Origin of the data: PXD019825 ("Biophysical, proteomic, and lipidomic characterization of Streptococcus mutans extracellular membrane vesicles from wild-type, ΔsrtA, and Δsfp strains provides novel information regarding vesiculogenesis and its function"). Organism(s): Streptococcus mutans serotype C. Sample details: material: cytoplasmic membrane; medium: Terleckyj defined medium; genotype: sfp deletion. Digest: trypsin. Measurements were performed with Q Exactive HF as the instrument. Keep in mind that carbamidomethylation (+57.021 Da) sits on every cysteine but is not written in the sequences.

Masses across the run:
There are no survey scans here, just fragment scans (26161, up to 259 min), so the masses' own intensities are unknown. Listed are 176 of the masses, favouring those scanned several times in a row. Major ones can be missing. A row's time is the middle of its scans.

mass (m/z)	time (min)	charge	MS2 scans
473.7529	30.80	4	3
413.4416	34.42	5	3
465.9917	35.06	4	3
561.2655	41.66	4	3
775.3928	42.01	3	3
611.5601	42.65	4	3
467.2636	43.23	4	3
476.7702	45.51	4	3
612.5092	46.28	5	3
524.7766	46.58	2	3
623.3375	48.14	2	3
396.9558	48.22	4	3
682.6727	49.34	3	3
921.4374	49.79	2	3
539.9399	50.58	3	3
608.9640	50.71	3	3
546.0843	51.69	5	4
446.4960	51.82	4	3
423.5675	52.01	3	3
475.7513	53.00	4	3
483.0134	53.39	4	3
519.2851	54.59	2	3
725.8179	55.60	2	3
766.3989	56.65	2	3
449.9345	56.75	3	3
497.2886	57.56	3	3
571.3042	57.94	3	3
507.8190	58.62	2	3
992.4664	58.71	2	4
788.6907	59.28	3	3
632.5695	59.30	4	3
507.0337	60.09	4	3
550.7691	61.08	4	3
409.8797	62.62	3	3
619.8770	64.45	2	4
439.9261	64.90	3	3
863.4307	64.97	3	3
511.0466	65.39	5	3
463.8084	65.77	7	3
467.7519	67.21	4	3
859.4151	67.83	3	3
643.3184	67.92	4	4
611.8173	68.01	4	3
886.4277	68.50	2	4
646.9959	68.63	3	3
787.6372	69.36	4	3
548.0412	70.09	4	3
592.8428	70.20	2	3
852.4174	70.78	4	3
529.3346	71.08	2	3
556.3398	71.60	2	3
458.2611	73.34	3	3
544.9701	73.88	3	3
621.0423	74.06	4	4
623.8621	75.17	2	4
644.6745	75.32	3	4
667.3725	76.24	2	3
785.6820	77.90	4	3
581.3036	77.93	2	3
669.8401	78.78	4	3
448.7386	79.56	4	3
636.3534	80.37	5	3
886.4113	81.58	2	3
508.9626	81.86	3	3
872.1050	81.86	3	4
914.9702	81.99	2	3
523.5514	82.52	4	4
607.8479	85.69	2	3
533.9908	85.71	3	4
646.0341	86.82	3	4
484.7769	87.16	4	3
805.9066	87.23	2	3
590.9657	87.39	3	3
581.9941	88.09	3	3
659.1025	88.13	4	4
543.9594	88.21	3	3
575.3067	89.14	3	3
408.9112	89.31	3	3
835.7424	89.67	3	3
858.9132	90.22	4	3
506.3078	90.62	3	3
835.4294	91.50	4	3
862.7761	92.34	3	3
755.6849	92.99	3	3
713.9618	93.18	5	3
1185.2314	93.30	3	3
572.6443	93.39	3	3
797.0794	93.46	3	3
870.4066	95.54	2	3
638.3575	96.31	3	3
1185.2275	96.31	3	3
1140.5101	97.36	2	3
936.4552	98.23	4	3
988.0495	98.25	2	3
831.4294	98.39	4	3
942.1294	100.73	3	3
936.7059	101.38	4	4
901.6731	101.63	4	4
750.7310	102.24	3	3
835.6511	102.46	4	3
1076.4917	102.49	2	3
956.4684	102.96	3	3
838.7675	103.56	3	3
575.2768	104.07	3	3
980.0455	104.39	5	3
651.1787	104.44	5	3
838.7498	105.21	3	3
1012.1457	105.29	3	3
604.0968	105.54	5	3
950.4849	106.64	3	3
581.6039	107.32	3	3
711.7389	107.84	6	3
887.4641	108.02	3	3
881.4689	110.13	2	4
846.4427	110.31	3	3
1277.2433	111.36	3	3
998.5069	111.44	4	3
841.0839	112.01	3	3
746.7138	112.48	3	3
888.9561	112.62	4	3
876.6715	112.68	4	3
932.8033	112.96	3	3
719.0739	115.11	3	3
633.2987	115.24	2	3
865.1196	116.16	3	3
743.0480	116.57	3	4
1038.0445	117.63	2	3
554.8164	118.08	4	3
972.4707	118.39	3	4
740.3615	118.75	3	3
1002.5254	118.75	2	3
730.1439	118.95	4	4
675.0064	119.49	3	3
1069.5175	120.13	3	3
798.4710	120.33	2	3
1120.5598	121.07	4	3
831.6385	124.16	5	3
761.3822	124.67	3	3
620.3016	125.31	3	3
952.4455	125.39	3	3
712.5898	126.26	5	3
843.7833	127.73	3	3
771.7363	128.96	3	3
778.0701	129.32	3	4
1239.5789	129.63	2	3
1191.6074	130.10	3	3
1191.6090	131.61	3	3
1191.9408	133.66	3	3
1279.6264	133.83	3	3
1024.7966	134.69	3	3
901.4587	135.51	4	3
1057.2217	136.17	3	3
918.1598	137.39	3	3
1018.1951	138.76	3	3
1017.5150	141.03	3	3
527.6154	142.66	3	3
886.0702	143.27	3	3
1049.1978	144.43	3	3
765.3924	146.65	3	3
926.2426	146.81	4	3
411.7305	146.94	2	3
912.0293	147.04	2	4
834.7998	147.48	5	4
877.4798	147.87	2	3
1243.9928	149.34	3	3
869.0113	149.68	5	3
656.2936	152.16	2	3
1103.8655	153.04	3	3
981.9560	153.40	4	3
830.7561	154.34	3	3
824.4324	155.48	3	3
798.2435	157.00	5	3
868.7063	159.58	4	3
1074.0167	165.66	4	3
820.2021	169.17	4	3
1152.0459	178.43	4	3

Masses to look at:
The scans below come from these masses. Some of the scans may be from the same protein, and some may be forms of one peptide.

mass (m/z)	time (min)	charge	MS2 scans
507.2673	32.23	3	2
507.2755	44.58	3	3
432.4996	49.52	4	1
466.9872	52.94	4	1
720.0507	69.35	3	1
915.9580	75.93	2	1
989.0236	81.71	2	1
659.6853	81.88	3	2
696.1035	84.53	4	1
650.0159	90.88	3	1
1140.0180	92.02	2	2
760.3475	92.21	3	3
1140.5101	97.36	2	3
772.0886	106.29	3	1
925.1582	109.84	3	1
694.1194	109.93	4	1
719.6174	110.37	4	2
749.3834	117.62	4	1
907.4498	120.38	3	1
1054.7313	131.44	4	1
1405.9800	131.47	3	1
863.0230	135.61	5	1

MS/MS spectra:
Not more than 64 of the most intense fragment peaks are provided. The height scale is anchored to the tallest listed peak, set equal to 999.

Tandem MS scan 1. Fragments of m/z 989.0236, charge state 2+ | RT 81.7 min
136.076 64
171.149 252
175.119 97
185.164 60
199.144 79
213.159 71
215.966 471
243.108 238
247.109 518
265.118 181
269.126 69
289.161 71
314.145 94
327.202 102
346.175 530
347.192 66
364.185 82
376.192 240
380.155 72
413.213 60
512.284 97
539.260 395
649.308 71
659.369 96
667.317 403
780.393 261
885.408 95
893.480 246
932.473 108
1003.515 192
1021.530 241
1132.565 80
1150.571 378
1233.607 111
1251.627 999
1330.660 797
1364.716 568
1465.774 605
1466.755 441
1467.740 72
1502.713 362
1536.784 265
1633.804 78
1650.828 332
Proposed peptide: VVQNATLTEQLLQYSNR
Reliability: 0.99
Peak assignments:
136.076	immonium Y
171.149	a2
175.119	y1
199.144	b2
243.108	int(QN)
289.161	y2
314.145	int(QNA)
327.202	b3
376.192	y3
413.213	int(VQNA)
512.284	b5
539.260	y4
649.308	y5-H2O
667.317	y5
780.393	y6
893.480	y7
1003.515	y8-H2O
1021.530	y8
1132.565	y9-H2O
1150.571	y9
1233.607	y10-H2O
1251.627	y10
1364.716	y11
1465.774	y12
1536.784	y13
1633.804	y14-NH3
1650.828	y14
Likely co-fragmented peptide: YTVLGDPTEACLNVVAEK, 2+, precursor 989.99. Ions: b2 265.118, y3 347.192, b3 364.185, y6 659.369, y12 1330.660, y14 1502.713

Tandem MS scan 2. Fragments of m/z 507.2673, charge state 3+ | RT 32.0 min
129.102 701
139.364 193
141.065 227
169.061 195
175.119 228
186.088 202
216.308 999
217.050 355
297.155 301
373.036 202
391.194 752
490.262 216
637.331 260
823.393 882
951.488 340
Proposed peptide: ANGVQVKGEFVTDR
Reliability: 0.99
Peak assignments:
169.061	b2-NH3
175.119	y1
186.088	b2
391.194	y3
490.262	y4
637.331	y5
823.393	y7
951.488	y8

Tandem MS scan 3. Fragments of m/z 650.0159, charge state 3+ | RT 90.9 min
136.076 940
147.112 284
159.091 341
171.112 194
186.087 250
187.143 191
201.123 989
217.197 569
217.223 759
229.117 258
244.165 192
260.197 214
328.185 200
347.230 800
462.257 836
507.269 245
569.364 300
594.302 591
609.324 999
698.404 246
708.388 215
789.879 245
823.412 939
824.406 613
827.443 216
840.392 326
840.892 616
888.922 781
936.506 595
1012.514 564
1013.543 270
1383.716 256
Proposed peptide: KLDLVEEGQLDVFN(+0.98)SLK
Reliability: 0.99
Peak assignments:
147.112	y1
186.087	int(GQ)
201.123	int(SL)
229.117	int(LD)
260.197	y2
328.185	int(DLV)
347.230	y3
462.257	y4
569.364	b5
609.324	y5
698.404	b6
708.388	y6
823.412	y7
827.443	b7
936.506	y8
1012.514	b9

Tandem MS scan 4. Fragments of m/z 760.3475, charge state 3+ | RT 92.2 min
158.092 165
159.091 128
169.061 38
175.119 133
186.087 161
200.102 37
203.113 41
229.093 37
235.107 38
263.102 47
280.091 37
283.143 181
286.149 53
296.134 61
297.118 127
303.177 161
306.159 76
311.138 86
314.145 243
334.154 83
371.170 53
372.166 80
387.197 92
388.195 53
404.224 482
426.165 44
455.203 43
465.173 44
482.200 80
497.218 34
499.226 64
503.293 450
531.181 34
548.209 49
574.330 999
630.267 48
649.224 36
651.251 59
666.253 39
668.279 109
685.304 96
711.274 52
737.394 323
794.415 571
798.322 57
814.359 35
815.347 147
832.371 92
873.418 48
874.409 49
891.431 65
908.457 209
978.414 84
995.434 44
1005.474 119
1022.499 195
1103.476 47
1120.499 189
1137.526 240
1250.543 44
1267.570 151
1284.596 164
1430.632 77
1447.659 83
Proposed peptide: NAQGQWFYFDNNGYAVTGAR
Reliability: 0.99
Peak assignments:
158.092	a2
159.091	immonium W
169.061	b2-NH3
175.119	y1
186.087	b2
200.102	int(AQ)
229.093	int(NN)
235.107	int(YA)
263.102	int(FD)
283.143	int(FY-CO)
286.149	a3
296.134	b3-H2O
297.118	b3-NH3
303.177	y3
306.159	int(WF-CO)
311.138	int(FY)
314.145	b3
334.154	int(WF)
371.170	b4
372.166	int(GQW)
387.197	y4-NH3
404.224	y4
426.165	int(YFD)
482.200	b5-NH3
497.218	int(WFY)
499.226	b5
503.293	y5
574.330	y6
668.279	b6-NH3
685.304	b6
737.394	y7
794.415	y8
814.359	b7-H2O
815.347	b7-NH3
832.371	b7
891.431	y9-NH3
908.457	y9
978.414	b8-NH3
995.434	b8
1005.474	y10-NH3
1022.499	y10
1120.499	y11-NH3
1137.526	y11
1267.570	y12-NH3
1284.596	y12
1430.632	y13-NH3
1447.659	y13

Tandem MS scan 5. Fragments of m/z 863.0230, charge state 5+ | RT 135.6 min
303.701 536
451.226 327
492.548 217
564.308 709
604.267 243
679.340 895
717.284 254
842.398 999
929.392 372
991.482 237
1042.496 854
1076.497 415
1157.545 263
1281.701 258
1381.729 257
Proposed peptide: EAIGNNSNELVSLDLDKAESENEAIQEKIDSLYDIFER
Reliability: 0.60
Peak assignments:
451.226	y3
564.308	y4
679.340	y5
842.398	y6
929.392	b9
1042.496	b10
1157.545	y9

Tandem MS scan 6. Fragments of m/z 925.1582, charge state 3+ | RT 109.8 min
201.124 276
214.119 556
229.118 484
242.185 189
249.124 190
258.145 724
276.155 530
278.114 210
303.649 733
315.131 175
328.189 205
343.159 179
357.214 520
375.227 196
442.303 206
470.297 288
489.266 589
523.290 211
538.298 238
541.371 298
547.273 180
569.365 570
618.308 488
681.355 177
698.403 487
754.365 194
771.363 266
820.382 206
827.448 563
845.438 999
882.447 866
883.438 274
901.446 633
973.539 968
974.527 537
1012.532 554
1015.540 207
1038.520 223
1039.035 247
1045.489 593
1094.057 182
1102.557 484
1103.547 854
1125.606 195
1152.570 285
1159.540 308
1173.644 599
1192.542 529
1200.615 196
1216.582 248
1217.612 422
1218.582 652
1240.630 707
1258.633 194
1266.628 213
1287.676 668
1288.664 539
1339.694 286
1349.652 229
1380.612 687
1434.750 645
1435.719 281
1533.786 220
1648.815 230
Relative to scan 3, the neutral mass is about 825.43 Da heavier. Recurring here: scan 3's b5, b6, b7 and b9. Shifted by that mass: that scan's y4 to 1287.676 (y11 here), y5 to 1434.750 (y12 here).
Proposed peptide: KLDLVEEGQLDVFNSLKNIENVEK
Reliability: 0.99
Peak assignments:
201.124	int(SL)
214.119	int(NV)
229.118	int(LD)
242.185	b2
258.145	y2-H2O
276.155	y2
315.131	int(EGQ)
343.159	int(ENV)
357.214	b3
375.227	y3
442.303	a4
470.297	b4
489.266	y4
541.371	a5
569.365	b5
618.308	y5
698.403	b6
827.448	b7
845.438	y7
973.539	y8
1012.532	b9
1038.520	y18^2+
1094.057	y19-H2O^2+
1125.606	b10
1152.570	y20^2+
1173.644	y10
1200.615	y21-NH3^2+
1240.630	b11
1266.628	y22^2+
1287.676	y11
1339.694	b12
1434.750	y12

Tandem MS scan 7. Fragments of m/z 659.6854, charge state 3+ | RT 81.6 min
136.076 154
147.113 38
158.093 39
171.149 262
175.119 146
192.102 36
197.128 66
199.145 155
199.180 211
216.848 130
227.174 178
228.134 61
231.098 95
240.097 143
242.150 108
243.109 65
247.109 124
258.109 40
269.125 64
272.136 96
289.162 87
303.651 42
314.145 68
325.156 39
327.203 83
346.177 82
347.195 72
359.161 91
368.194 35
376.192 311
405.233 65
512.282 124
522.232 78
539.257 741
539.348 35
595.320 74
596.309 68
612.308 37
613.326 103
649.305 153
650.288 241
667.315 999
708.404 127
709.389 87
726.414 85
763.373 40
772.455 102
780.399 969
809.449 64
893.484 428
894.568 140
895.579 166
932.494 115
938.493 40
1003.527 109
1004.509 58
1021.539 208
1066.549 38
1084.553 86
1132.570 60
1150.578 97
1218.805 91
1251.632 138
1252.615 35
Same neutral mass as scan 1, in a different charge state and at about the same time. Recurring here: scan 1's y3, y4, y5, y6, y7, y8, y9 and y10.
Proposed peptide: VVQNATLTEQLLQYSNR
Reliability: 0.99
Peak assignments:
136.076	immonium Y
158.093	y1-NH3
171.149	a2
175.119	y1
199.145	b2
199.180	int(LL-CO)
227.174	int(LL)
228.134	int(VQ)
231.098	int(TE)
240.097	int(EQ-H2O)
242.150	int(QL)
243.109	int(QN)
258.109	int(EQ)
272.136	y2-NH3
289.162	y2
314.145	int(QNA)
325.156	y5-H2O^2+
327.203	b3
376.192	y3
512.282	b5
522.232	y4-NH3
539.257	y4
595.320	b6-H2O
596.309	b6-NH3
613.326	b6
649.305	y5-H2O
650.288	y5-NH3
667.315	y5
708.404	b7-H2O
709.389	b7-NH3
726.414	b7
763.373	y6-NH3
780.399	y6
809.449	b8-H2O
893.484	y7
938.493	b9-H2O
1003.527	y8-H2O
1004.509	y8-NH3
1021.539	y8
1066.549	b10-H2O
1084.553	b10
1132.570	y9-H2O
1150.578	y9
1251.632	y10

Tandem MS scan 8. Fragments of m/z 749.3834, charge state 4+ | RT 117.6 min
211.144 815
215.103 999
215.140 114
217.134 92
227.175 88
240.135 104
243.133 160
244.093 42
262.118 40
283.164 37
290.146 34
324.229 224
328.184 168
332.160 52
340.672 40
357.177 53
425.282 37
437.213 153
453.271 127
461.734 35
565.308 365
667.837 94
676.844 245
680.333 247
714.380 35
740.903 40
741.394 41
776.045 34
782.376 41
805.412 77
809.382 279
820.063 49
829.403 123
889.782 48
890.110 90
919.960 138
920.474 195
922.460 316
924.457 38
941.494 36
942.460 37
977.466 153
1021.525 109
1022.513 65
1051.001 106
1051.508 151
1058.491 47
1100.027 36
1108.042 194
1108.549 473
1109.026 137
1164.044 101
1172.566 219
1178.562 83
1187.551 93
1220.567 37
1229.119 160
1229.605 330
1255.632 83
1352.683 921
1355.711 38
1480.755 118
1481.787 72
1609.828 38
Proposed peptide: DVLPIIENFDTQEKPFSVLEDKFDR
Reliability: 0.99
Peak assignments:
211.144	int(LP)
215.103	b2
215.140	int(IE-CO)
227.175	int(II)
243.133	int(IE)
244.093	int(EN)
262.118	int(NF)
290.146	y2
324.229	int(LPI)
328.184	b3
332.160	y5-NH3^2+
340.672	y5^2+
357.177	int(IEN)
437.213	y3
453.271	int(PIIE)
461.734	y7^2+
565.308	y4
667.837	y11-H2O^2+
676.844	y11^2+
680.333	y5
714.380	int(PIIENF)
740.903	y12^2+
805.412	y13^2+
809.382	y6
889.782	y22^3+
890.110	y22^3+ iso1
919.960	y15^2+
922.460	y7
977.466	y16^2+
1021.525	y8
1051.001	y17^2+
1051.508	y17^2+ iso1
1108.042	y18^2+
1108.549	y9
1164.044	y19-NH3^2+
1172.566	y19^2+
1220.567	y20-NH3^2+
1229.119	y20^2+
1255.632	y10
1352.683	y11
1480.755	y12
1609.828	y13

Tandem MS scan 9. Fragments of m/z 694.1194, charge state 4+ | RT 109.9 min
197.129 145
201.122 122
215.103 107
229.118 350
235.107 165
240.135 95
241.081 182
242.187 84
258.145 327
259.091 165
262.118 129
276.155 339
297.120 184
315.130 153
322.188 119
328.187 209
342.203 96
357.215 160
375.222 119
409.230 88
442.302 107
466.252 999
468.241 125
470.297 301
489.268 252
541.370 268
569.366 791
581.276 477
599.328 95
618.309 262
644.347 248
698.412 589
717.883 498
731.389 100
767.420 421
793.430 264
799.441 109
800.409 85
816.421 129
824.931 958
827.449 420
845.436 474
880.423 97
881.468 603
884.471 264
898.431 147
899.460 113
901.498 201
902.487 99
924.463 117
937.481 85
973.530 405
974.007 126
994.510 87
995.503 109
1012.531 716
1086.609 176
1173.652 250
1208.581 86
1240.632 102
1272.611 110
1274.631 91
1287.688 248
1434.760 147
The same neutral mass as scan 6, at another charge and at about the same time. The peaks in common include scan 6's y3, y4, y5, y7, y8, y10, y11 and y12.
Proposed peptide: KLDLVEEGQLDVFNSLKNIENVEK
Reliability: 0.99
Peak assignments:
201.122	int(SL)
215.103	int(DV)
229.118	int(LD)
241.081	int(EE-H2O)
242.187	b2
258.145	y2-H2O
259.091	int(EE)
262.118	int(FN)
276.155	y2
297.120	int(EGQ-H2O)
315.130	int(EGQ)
328.187	int(DLV)
342.203	int(LDL)
357.215	b3
375.222	y3
442.302	a4
470.297	b4
489.268	y4
541.370	a5
569.366	b5
618.309	y5
644.347	y11^2+
698.412	b6
717.883	y12^2+
731.389	y6
767.420	y13^2+
800.409	b21^3+
816.421	y14-NH3^2+
824.931	y14^2+
827.449	b7
845.436	y7
881.468	y15^2+
884.471	b8
973.530	y8
974.007	y17^2+
994.510	b9-H2O
995.503	b9-NH3
1012.531	b9
1086.609	y9
1173.652	y10
1240.632	b11
1287.688	y11
1434.760	y12
Likely co-fragmented peptide: ALHDNFSIKEGLMTTIHAYTGDQMVLDGPHR, 5+, precursor 694.34. Ions: b3 322.188, y3 409.230, y4 466.252, y5 581.276, y7 793.430

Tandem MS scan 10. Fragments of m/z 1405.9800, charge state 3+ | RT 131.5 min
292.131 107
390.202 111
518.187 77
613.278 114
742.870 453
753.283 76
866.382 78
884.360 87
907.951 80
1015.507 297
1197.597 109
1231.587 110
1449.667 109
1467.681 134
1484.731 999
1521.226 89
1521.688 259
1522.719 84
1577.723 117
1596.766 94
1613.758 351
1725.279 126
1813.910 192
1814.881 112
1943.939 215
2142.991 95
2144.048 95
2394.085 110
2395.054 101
Proposed peptide: LFETDYDYQGSFDEISYSLETVEPGVTDRFVSSYEK
Reliability: 0.90
Peak assignments:
390.202	b3
613.278	y5
742.870	y13^2+
884.360	b7
1015.507	y8
1231.587	y10
1467.681	y13-NH3
1484.731	y13
1521.226	y27^2+
1596.766	y14-NH3
1613.758	y14
1813.910	y16

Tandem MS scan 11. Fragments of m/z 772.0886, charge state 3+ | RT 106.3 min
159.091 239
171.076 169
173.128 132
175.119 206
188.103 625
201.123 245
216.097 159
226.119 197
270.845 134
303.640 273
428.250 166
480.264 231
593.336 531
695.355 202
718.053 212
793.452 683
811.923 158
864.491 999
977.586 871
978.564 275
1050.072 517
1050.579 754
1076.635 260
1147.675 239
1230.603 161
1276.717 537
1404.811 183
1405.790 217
Proposed peptide: none found

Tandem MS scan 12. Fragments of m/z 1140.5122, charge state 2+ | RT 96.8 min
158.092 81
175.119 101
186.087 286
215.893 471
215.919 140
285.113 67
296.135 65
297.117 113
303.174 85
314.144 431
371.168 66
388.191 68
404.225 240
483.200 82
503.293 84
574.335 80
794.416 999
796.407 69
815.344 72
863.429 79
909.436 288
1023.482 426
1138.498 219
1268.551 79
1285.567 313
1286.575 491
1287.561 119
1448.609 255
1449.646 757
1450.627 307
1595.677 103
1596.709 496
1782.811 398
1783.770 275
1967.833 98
Compared with scan 4, this peptide measures about 0.99 Da heavier. Recurring here: that scan's b3, b4, y1, y3, y4, y5, y6 and y8. Moved by the same mass: that scan's y9 to 909.436, y10 to 1023.482, y11 to 1138.498, y12 to 1285.567.
Proposed peptide: NAQGQWFYFDNN(+0.98)GYAVTGAR
Reliability: 0.99
Peak assignments:
158.092	a2
175.119	y1
186.087	b2
296.135	b3-H2O
297.117	b3-NH3
303.174	y3
314.144	b3
371.168	b4
404.225	y4
503.293	y5
574.335	y6
794.416	y8
815.344	b7-NH3
909.436	y9
1023.482	y10
1138.498	y11
1268.551	y12-NH3
1285.567	y12
1286.575	y12 iso1

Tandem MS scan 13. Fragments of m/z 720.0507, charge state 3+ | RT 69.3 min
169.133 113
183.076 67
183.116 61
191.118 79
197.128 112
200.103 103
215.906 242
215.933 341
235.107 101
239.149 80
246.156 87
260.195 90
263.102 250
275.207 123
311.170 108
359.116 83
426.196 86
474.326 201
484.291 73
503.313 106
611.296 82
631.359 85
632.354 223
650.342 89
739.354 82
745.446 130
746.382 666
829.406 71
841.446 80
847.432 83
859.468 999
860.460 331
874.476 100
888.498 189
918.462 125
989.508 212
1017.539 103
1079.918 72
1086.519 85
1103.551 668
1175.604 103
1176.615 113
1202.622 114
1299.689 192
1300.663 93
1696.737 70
Proposed peptide: KQNLFDLPVNDEIEEVKK
Reliability: 0.99
Peak assignments:
169.133	int(PV-CO)
197.128	int(PV)
235.107	int(FD-CO)
239.149	b2-H2O
263.102	int(FD)
275.207	y2
311.170	int(PVN)
359.116	int(NDE)
426.196	int(PVND)
484.291	b4
503.313	y4
631.359	b5
632.354	y5
650.342	y11^2+
745.446	y6
746.382	b6
829.406	y14-NH3^2+
841.446	b7-H2O
859.468	b7
874.476	y7
989.508	y8
1086.519	y9-NH3
1103.551	y9
1202.622	y10
1299.689	y11

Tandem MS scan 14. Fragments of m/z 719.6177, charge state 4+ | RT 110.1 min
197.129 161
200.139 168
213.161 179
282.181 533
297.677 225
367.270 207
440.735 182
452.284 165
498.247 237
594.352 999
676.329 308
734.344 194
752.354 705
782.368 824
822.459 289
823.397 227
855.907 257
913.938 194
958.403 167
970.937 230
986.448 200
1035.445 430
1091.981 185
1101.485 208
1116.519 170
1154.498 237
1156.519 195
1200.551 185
Proposed peptide: IPAIVAKLEDDFPDQLDDLESGYRR
Reliability: 0.90
Peak assignments:
282.181	b3
440.735	y7^2+
452.284	int(PAIVA)
498.247	y8^2+
676.329	y11^2+
782.368	y13^2+
855.907	y14^2+
970.937	y16^2+
1035.445	y17^2+
1091.981	y18^2+

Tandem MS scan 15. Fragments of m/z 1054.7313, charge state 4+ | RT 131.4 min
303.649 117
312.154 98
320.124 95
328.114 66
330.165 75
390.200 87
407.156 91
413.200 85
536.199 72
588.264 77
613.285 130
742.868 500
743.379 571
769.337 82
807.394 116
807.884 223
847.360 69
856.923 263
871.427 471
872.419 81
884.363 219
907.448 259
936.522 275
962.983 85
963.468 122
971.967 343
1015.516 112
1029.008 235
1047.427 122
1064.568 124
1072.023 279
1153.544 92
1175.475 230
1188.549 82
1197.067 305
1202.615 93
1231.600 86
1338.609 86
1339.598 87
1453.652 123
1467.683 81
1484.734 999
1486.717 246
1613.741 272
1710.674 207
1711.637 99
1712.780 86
The same neutral mass as scan 10, at another charge and at about the same time. The peaks in common include scan 10's b3, b7, y5, y8, y10, y13 and y13^2+.
Proposed peptide: LFETDYDYQGSFDEISYSLETVEPGVTDRFVSSYEK
Reliability: 0.90
Peak assignments:
312.154	int(EIS-H2O)
330.165	int(EIS)
390.200	b3
407.156	int(DYQ)
588.264	b5-H2O
613.285	y5
742.868	y13^2+
769.337	b6
807.394	y14^2+
856.923	y15^2+
884.363	b7
907.448	y16^2+
963.468	y17-NH3^2+
971.967	y17^2+
1015.516	y8
1047.427	b8
1072.023	y19^2+
1153.544	y20^2+
1175.475	b9
1188.549	y21-NH3^2+
1197.067	y21^2+
1231.600	y10
1484.734	y13
1710.674	b14

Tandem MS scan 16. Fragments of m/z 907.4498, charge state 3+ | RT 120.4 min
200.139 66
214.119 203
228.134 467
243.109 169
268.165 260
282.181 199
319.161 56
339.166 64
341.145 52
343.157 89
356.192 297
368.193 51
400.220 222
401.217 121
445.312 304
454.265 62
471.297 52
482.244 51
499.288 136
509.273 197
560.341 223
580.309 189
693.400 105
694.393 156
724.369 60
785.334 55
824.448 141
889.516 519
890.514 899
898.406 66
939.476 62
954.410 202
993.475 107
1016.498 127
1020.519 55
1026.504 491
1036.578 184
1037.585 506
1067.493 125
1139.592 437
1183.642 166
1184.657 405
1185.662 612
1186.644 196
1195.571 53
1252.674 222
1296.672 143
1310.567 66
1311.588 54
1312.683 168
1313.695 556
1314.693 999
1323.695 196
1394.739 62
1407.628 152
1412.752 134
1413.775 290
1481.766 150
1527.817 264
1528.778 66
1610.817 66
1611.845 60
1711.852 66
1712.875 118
Proposed peptide: IPAIVAKLEDDFPDQLDDLESGYR picked at isotope +1
Reliability: 0.80
Peak assignments:
282.181	b3
482.244	y4
724.369	y6
954.410	y8
1067.493	y9
1195.571	y10
1310.567	y11
1407.628	y12

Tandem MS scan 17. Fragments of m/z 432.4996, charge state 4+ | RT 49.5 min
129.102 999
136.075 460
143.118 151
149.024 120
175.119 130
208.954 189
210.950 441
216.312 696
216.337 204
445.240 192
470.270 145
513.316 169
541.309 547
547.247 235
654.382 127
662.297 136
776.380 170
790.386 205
Proposed peptide: AIREALAVLKEQEEK
Reliability: 0.90
Peak assignments:
129.102	y1-H2O
470.270	b4
513.316	a5
541.309	b5
654.382	b6
662.297	y5
790.386	y6

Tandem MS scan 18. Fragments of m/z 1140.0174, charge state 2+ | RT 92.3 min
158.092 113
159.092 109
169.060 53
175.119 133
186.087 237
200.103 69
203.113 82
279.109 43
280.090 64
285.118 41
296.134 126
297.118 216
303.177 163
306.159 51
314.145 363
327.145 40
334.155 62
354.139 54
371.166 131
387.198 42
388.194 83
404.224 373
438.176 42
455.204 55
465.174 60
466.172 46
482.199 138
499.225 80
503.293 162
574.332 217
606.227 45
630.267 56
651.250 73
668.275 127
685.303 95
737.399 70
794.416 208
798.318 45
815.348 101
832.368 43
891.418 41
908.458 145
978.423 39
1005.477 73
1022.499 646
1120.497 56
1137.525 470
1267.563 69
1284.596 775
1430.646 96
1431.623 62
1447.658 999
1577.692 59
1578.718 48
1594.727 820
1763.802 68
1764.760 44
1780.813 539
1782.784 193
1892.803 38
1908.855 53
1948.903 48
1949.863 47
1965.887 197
Same neutral mass as scan 4, in a different charge state and at about the same time. Shared peaks include that scan's y6, y7, y8, y9, y10, y11, y12 and y13.
Proposed peptide: NAQGQWFYFDNNGYAVTGAR
Reliability: 0.99
Peak assignments:
158.092	a2
159.092	immonium W
169.060	b2-NH3
175.119	y1
186.087	b2
200.103	int(AQ)
296.134	b3-H2O
297.118	b3-NH3
303.177	y3
306.159	int(WF-CO)
314.145	b3
334.155	int(WF)
354.139	b4-NH3
371.166	b4
387.198	y4-NH3
404.224	y4
482.199	b5-NH3
499.225	b5
503.293	y5
574.332	y6
668.275	b6-NH3
685.303	b6
737.399	y7
794.416	y8
815.348	b7-NH3
832.368	b7
908.458	y9
1005.477	y10-NH3
1022.499	y10
1120.497	y11-NH3
1137.525	y11
1267.563	y12-NH3
1284.596	y12
1430.646	y13-NH3
1447.658	y13
1577.692	y14-NH3
1594.727	y14
1780.813	y15
1908.855	y16
1965.887	y17

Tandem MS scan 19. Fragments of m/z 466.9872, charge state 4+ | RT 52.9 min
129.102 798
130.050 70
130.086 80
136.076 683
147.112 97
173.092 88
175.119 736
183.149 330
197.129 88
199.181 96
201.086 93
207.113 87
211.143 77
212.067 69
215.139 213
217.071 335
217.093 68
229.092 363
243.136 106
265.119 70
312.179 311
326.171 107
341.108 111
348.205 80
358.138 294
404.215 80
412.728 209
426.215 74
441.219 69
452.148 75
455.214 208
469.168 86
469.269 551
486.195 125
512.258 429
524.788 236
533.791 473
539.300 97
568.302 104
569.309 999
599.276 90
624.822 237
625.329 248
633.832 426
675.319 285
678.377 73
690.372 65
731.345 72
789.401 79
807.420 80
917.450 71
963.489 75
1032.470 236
Proposed peptide: NNEQLEAEIERLNHR
Reliability: 0.99
Peak assignments:
173.092	int(EA-CO)
175.119	y1
201.086	int(EA)
212.067	b2-NH3
229.092	b2
312.179	y2
341.108	b3-NH3
348.205	y5^2+
358.138	b3
404.215	y6-NH3^2+
412.728	y6^2+
426.215	y3
469.168	b4-NH3
469.269	y7^2+
486.195	b4
524.788	y8-H2O^2+
533.791	y8^2+
539.300	y4
569.309	y9^2+
599.276	b5
624.822	y10-H2O^2+
625.329	y10-H2O^2+ iso1
633.832	y10^2+
678.377	y5-NH3
690.372	y11^2+
807.420	y6-NH3
Likely co-fragmented peptide: GVPLDELYAEHR, 3+, precursor 466.91. Ions: y3 441.219, y4 512.258, y5 675.319, y7 917.450, y8 1032.470

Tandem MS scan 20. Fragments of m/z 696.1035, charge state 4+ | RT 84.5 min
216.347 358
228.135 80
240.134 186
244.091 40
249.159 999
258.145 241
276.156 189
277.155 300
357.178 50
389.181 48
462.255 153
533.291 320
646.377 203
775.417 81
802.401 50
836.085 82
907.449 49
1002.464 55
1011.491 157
Proposed peptide: YILNEKEELNVRDFNEEIASVEK
Reliability: 0.90
Peak assignments:
228.135	int(LN)
244.091	int(NE)
249.159	a2
258.145	y2-H2O
276.156	y2
277.155	b2
357.178	int(LNE)
462.255	y4
533.291	y5
646.377	y6
775.417	y7
836.085	b21^3+
1002.464	b8-NH3

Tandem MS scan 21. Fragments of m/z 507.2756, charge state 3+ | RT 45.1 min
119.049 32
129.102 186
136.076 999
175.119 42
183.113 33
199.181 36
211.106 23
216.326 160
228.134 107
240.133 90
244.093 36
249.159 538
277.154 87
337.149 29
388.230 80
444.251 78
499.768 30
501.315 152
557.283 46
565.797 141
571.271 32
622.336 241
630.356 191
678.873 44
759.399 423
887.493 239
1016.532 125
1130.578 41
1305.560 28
Proposed peptide: YILNEKEELNVR
Reliability: 0.99
Peak assignments:
136.076	immonium Y
175.119	y1
228.134	int(LN)
244.093	int(NE)
249.159	a2
277.154	b2
388.230	y3
444.251	y7^2+
499.768	y8-H2O^2+
501.315	y4
557.283	y9-NH3^2+
565.797	y9^2+
622.336	y10^2+
630.356	y5
678.873	y11^2+
759.399	y6
887.493	y7
1016.532	y8
1130.578	y9

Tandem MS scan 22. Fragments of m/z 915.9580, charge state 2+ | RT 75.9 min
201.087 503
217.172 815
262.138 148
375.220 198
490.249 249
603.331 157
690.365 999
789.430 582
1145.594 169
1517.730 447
Proposed peptide: EAIGNNSNELVSLDLDK
Reliability: 0.99
Peak assignments:
201.087	b2
262.138	y2
375.220	y3
490.249	y4
603.331	y5
690.365	y6
789.430	y7
1145.594	y10
1517.730	y14

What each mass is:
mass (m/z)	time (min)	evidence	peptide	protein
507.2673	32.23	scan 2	ANGVQVKGEFVTDR	gtfB
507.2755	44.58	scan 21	YILNEKEELNVR	ezrA
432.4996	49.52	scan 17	AIREALAVLKEQEEK	ezrA
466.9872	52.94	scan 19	NNEQLEAEIERLNHR	ezrA
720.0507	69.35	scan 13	KQNLFDLPVNDEIEEVKK	ezrA
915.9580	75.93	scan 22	EAIGNNSNELVSLDLDK	ezrA
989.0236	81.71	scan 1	VVQNATLTEQLLQYSNR	ezrA
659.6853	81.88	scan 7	VVQNATLTEQLLQYSNR	ezrA
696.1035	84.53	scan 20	YILNEKEELNVRDFNEEIASVEK	ezrA
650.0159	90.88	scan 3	KLDLVEEGQLDVFN(+0.98)SLK	ezrA
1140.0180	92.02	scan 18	NAQGQWFYFDNNGYAVTGAR	gtfB
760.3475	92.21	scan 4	NAQGQWFYFDNNGYAVTGAR	gtfB
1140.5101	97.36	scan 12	NAQGQWFYFDNN(+0.98)GYAVTGAR	gtfB
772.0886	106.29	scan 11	no label	-
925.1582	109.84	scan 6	KLDLVEEGQLDVFNSLKNIENVEK	ezrA
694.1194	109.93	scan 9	KLDLVEEGQLDVFNSLKNIENVEK	ezrA
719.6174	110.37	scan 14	IPAIVAKLEDDFPDQLDDLESGYRR	ezrA
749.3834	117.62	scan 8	DVLPIIENFDTQEKPFSVLEDKFDR	ezrA
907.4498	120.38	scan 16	IPAIVAKLEDDFPDQLDDLESGYR picked at isotope +1 (uncertain)	ezrA, if the peptide is right
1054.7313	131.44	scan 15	LFETDYDYQGSFDEISYSLETVEPGVTDRFVSSYEK	ezrA
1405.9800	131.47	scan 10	LFETDYDYQGSFDEISYSLETVEPGVTDRFVSSYEK	ezrA
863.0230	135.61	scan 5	EAIGNNSNELVSLDLDKAESENEAIQEKIDSLYDIFER (uncertain)	ezrA, if the peptide is right

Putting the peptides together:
- Scans 1, 3, 6, 7, 8, 9, 10, 13, 14, 15, 17, 19, 20, 21 and 22: 12 peptides of Septation ring formation regulator EzrA (ezrA, Q8DTQ3). These scans cover residues 41-58, 126-140, 220-244, 266-282, 328-390, 394-417, 498-514 and 532-567 of its 574 residues. Scans 5 and 16 may belong here too.
- Scans 2, 4, 12 and 18: 2 peptides of Glucosyltransferase-I (gtfB, P08987). These scans cover residues 1250-1263 and 1285-1304 of its 1476 residues.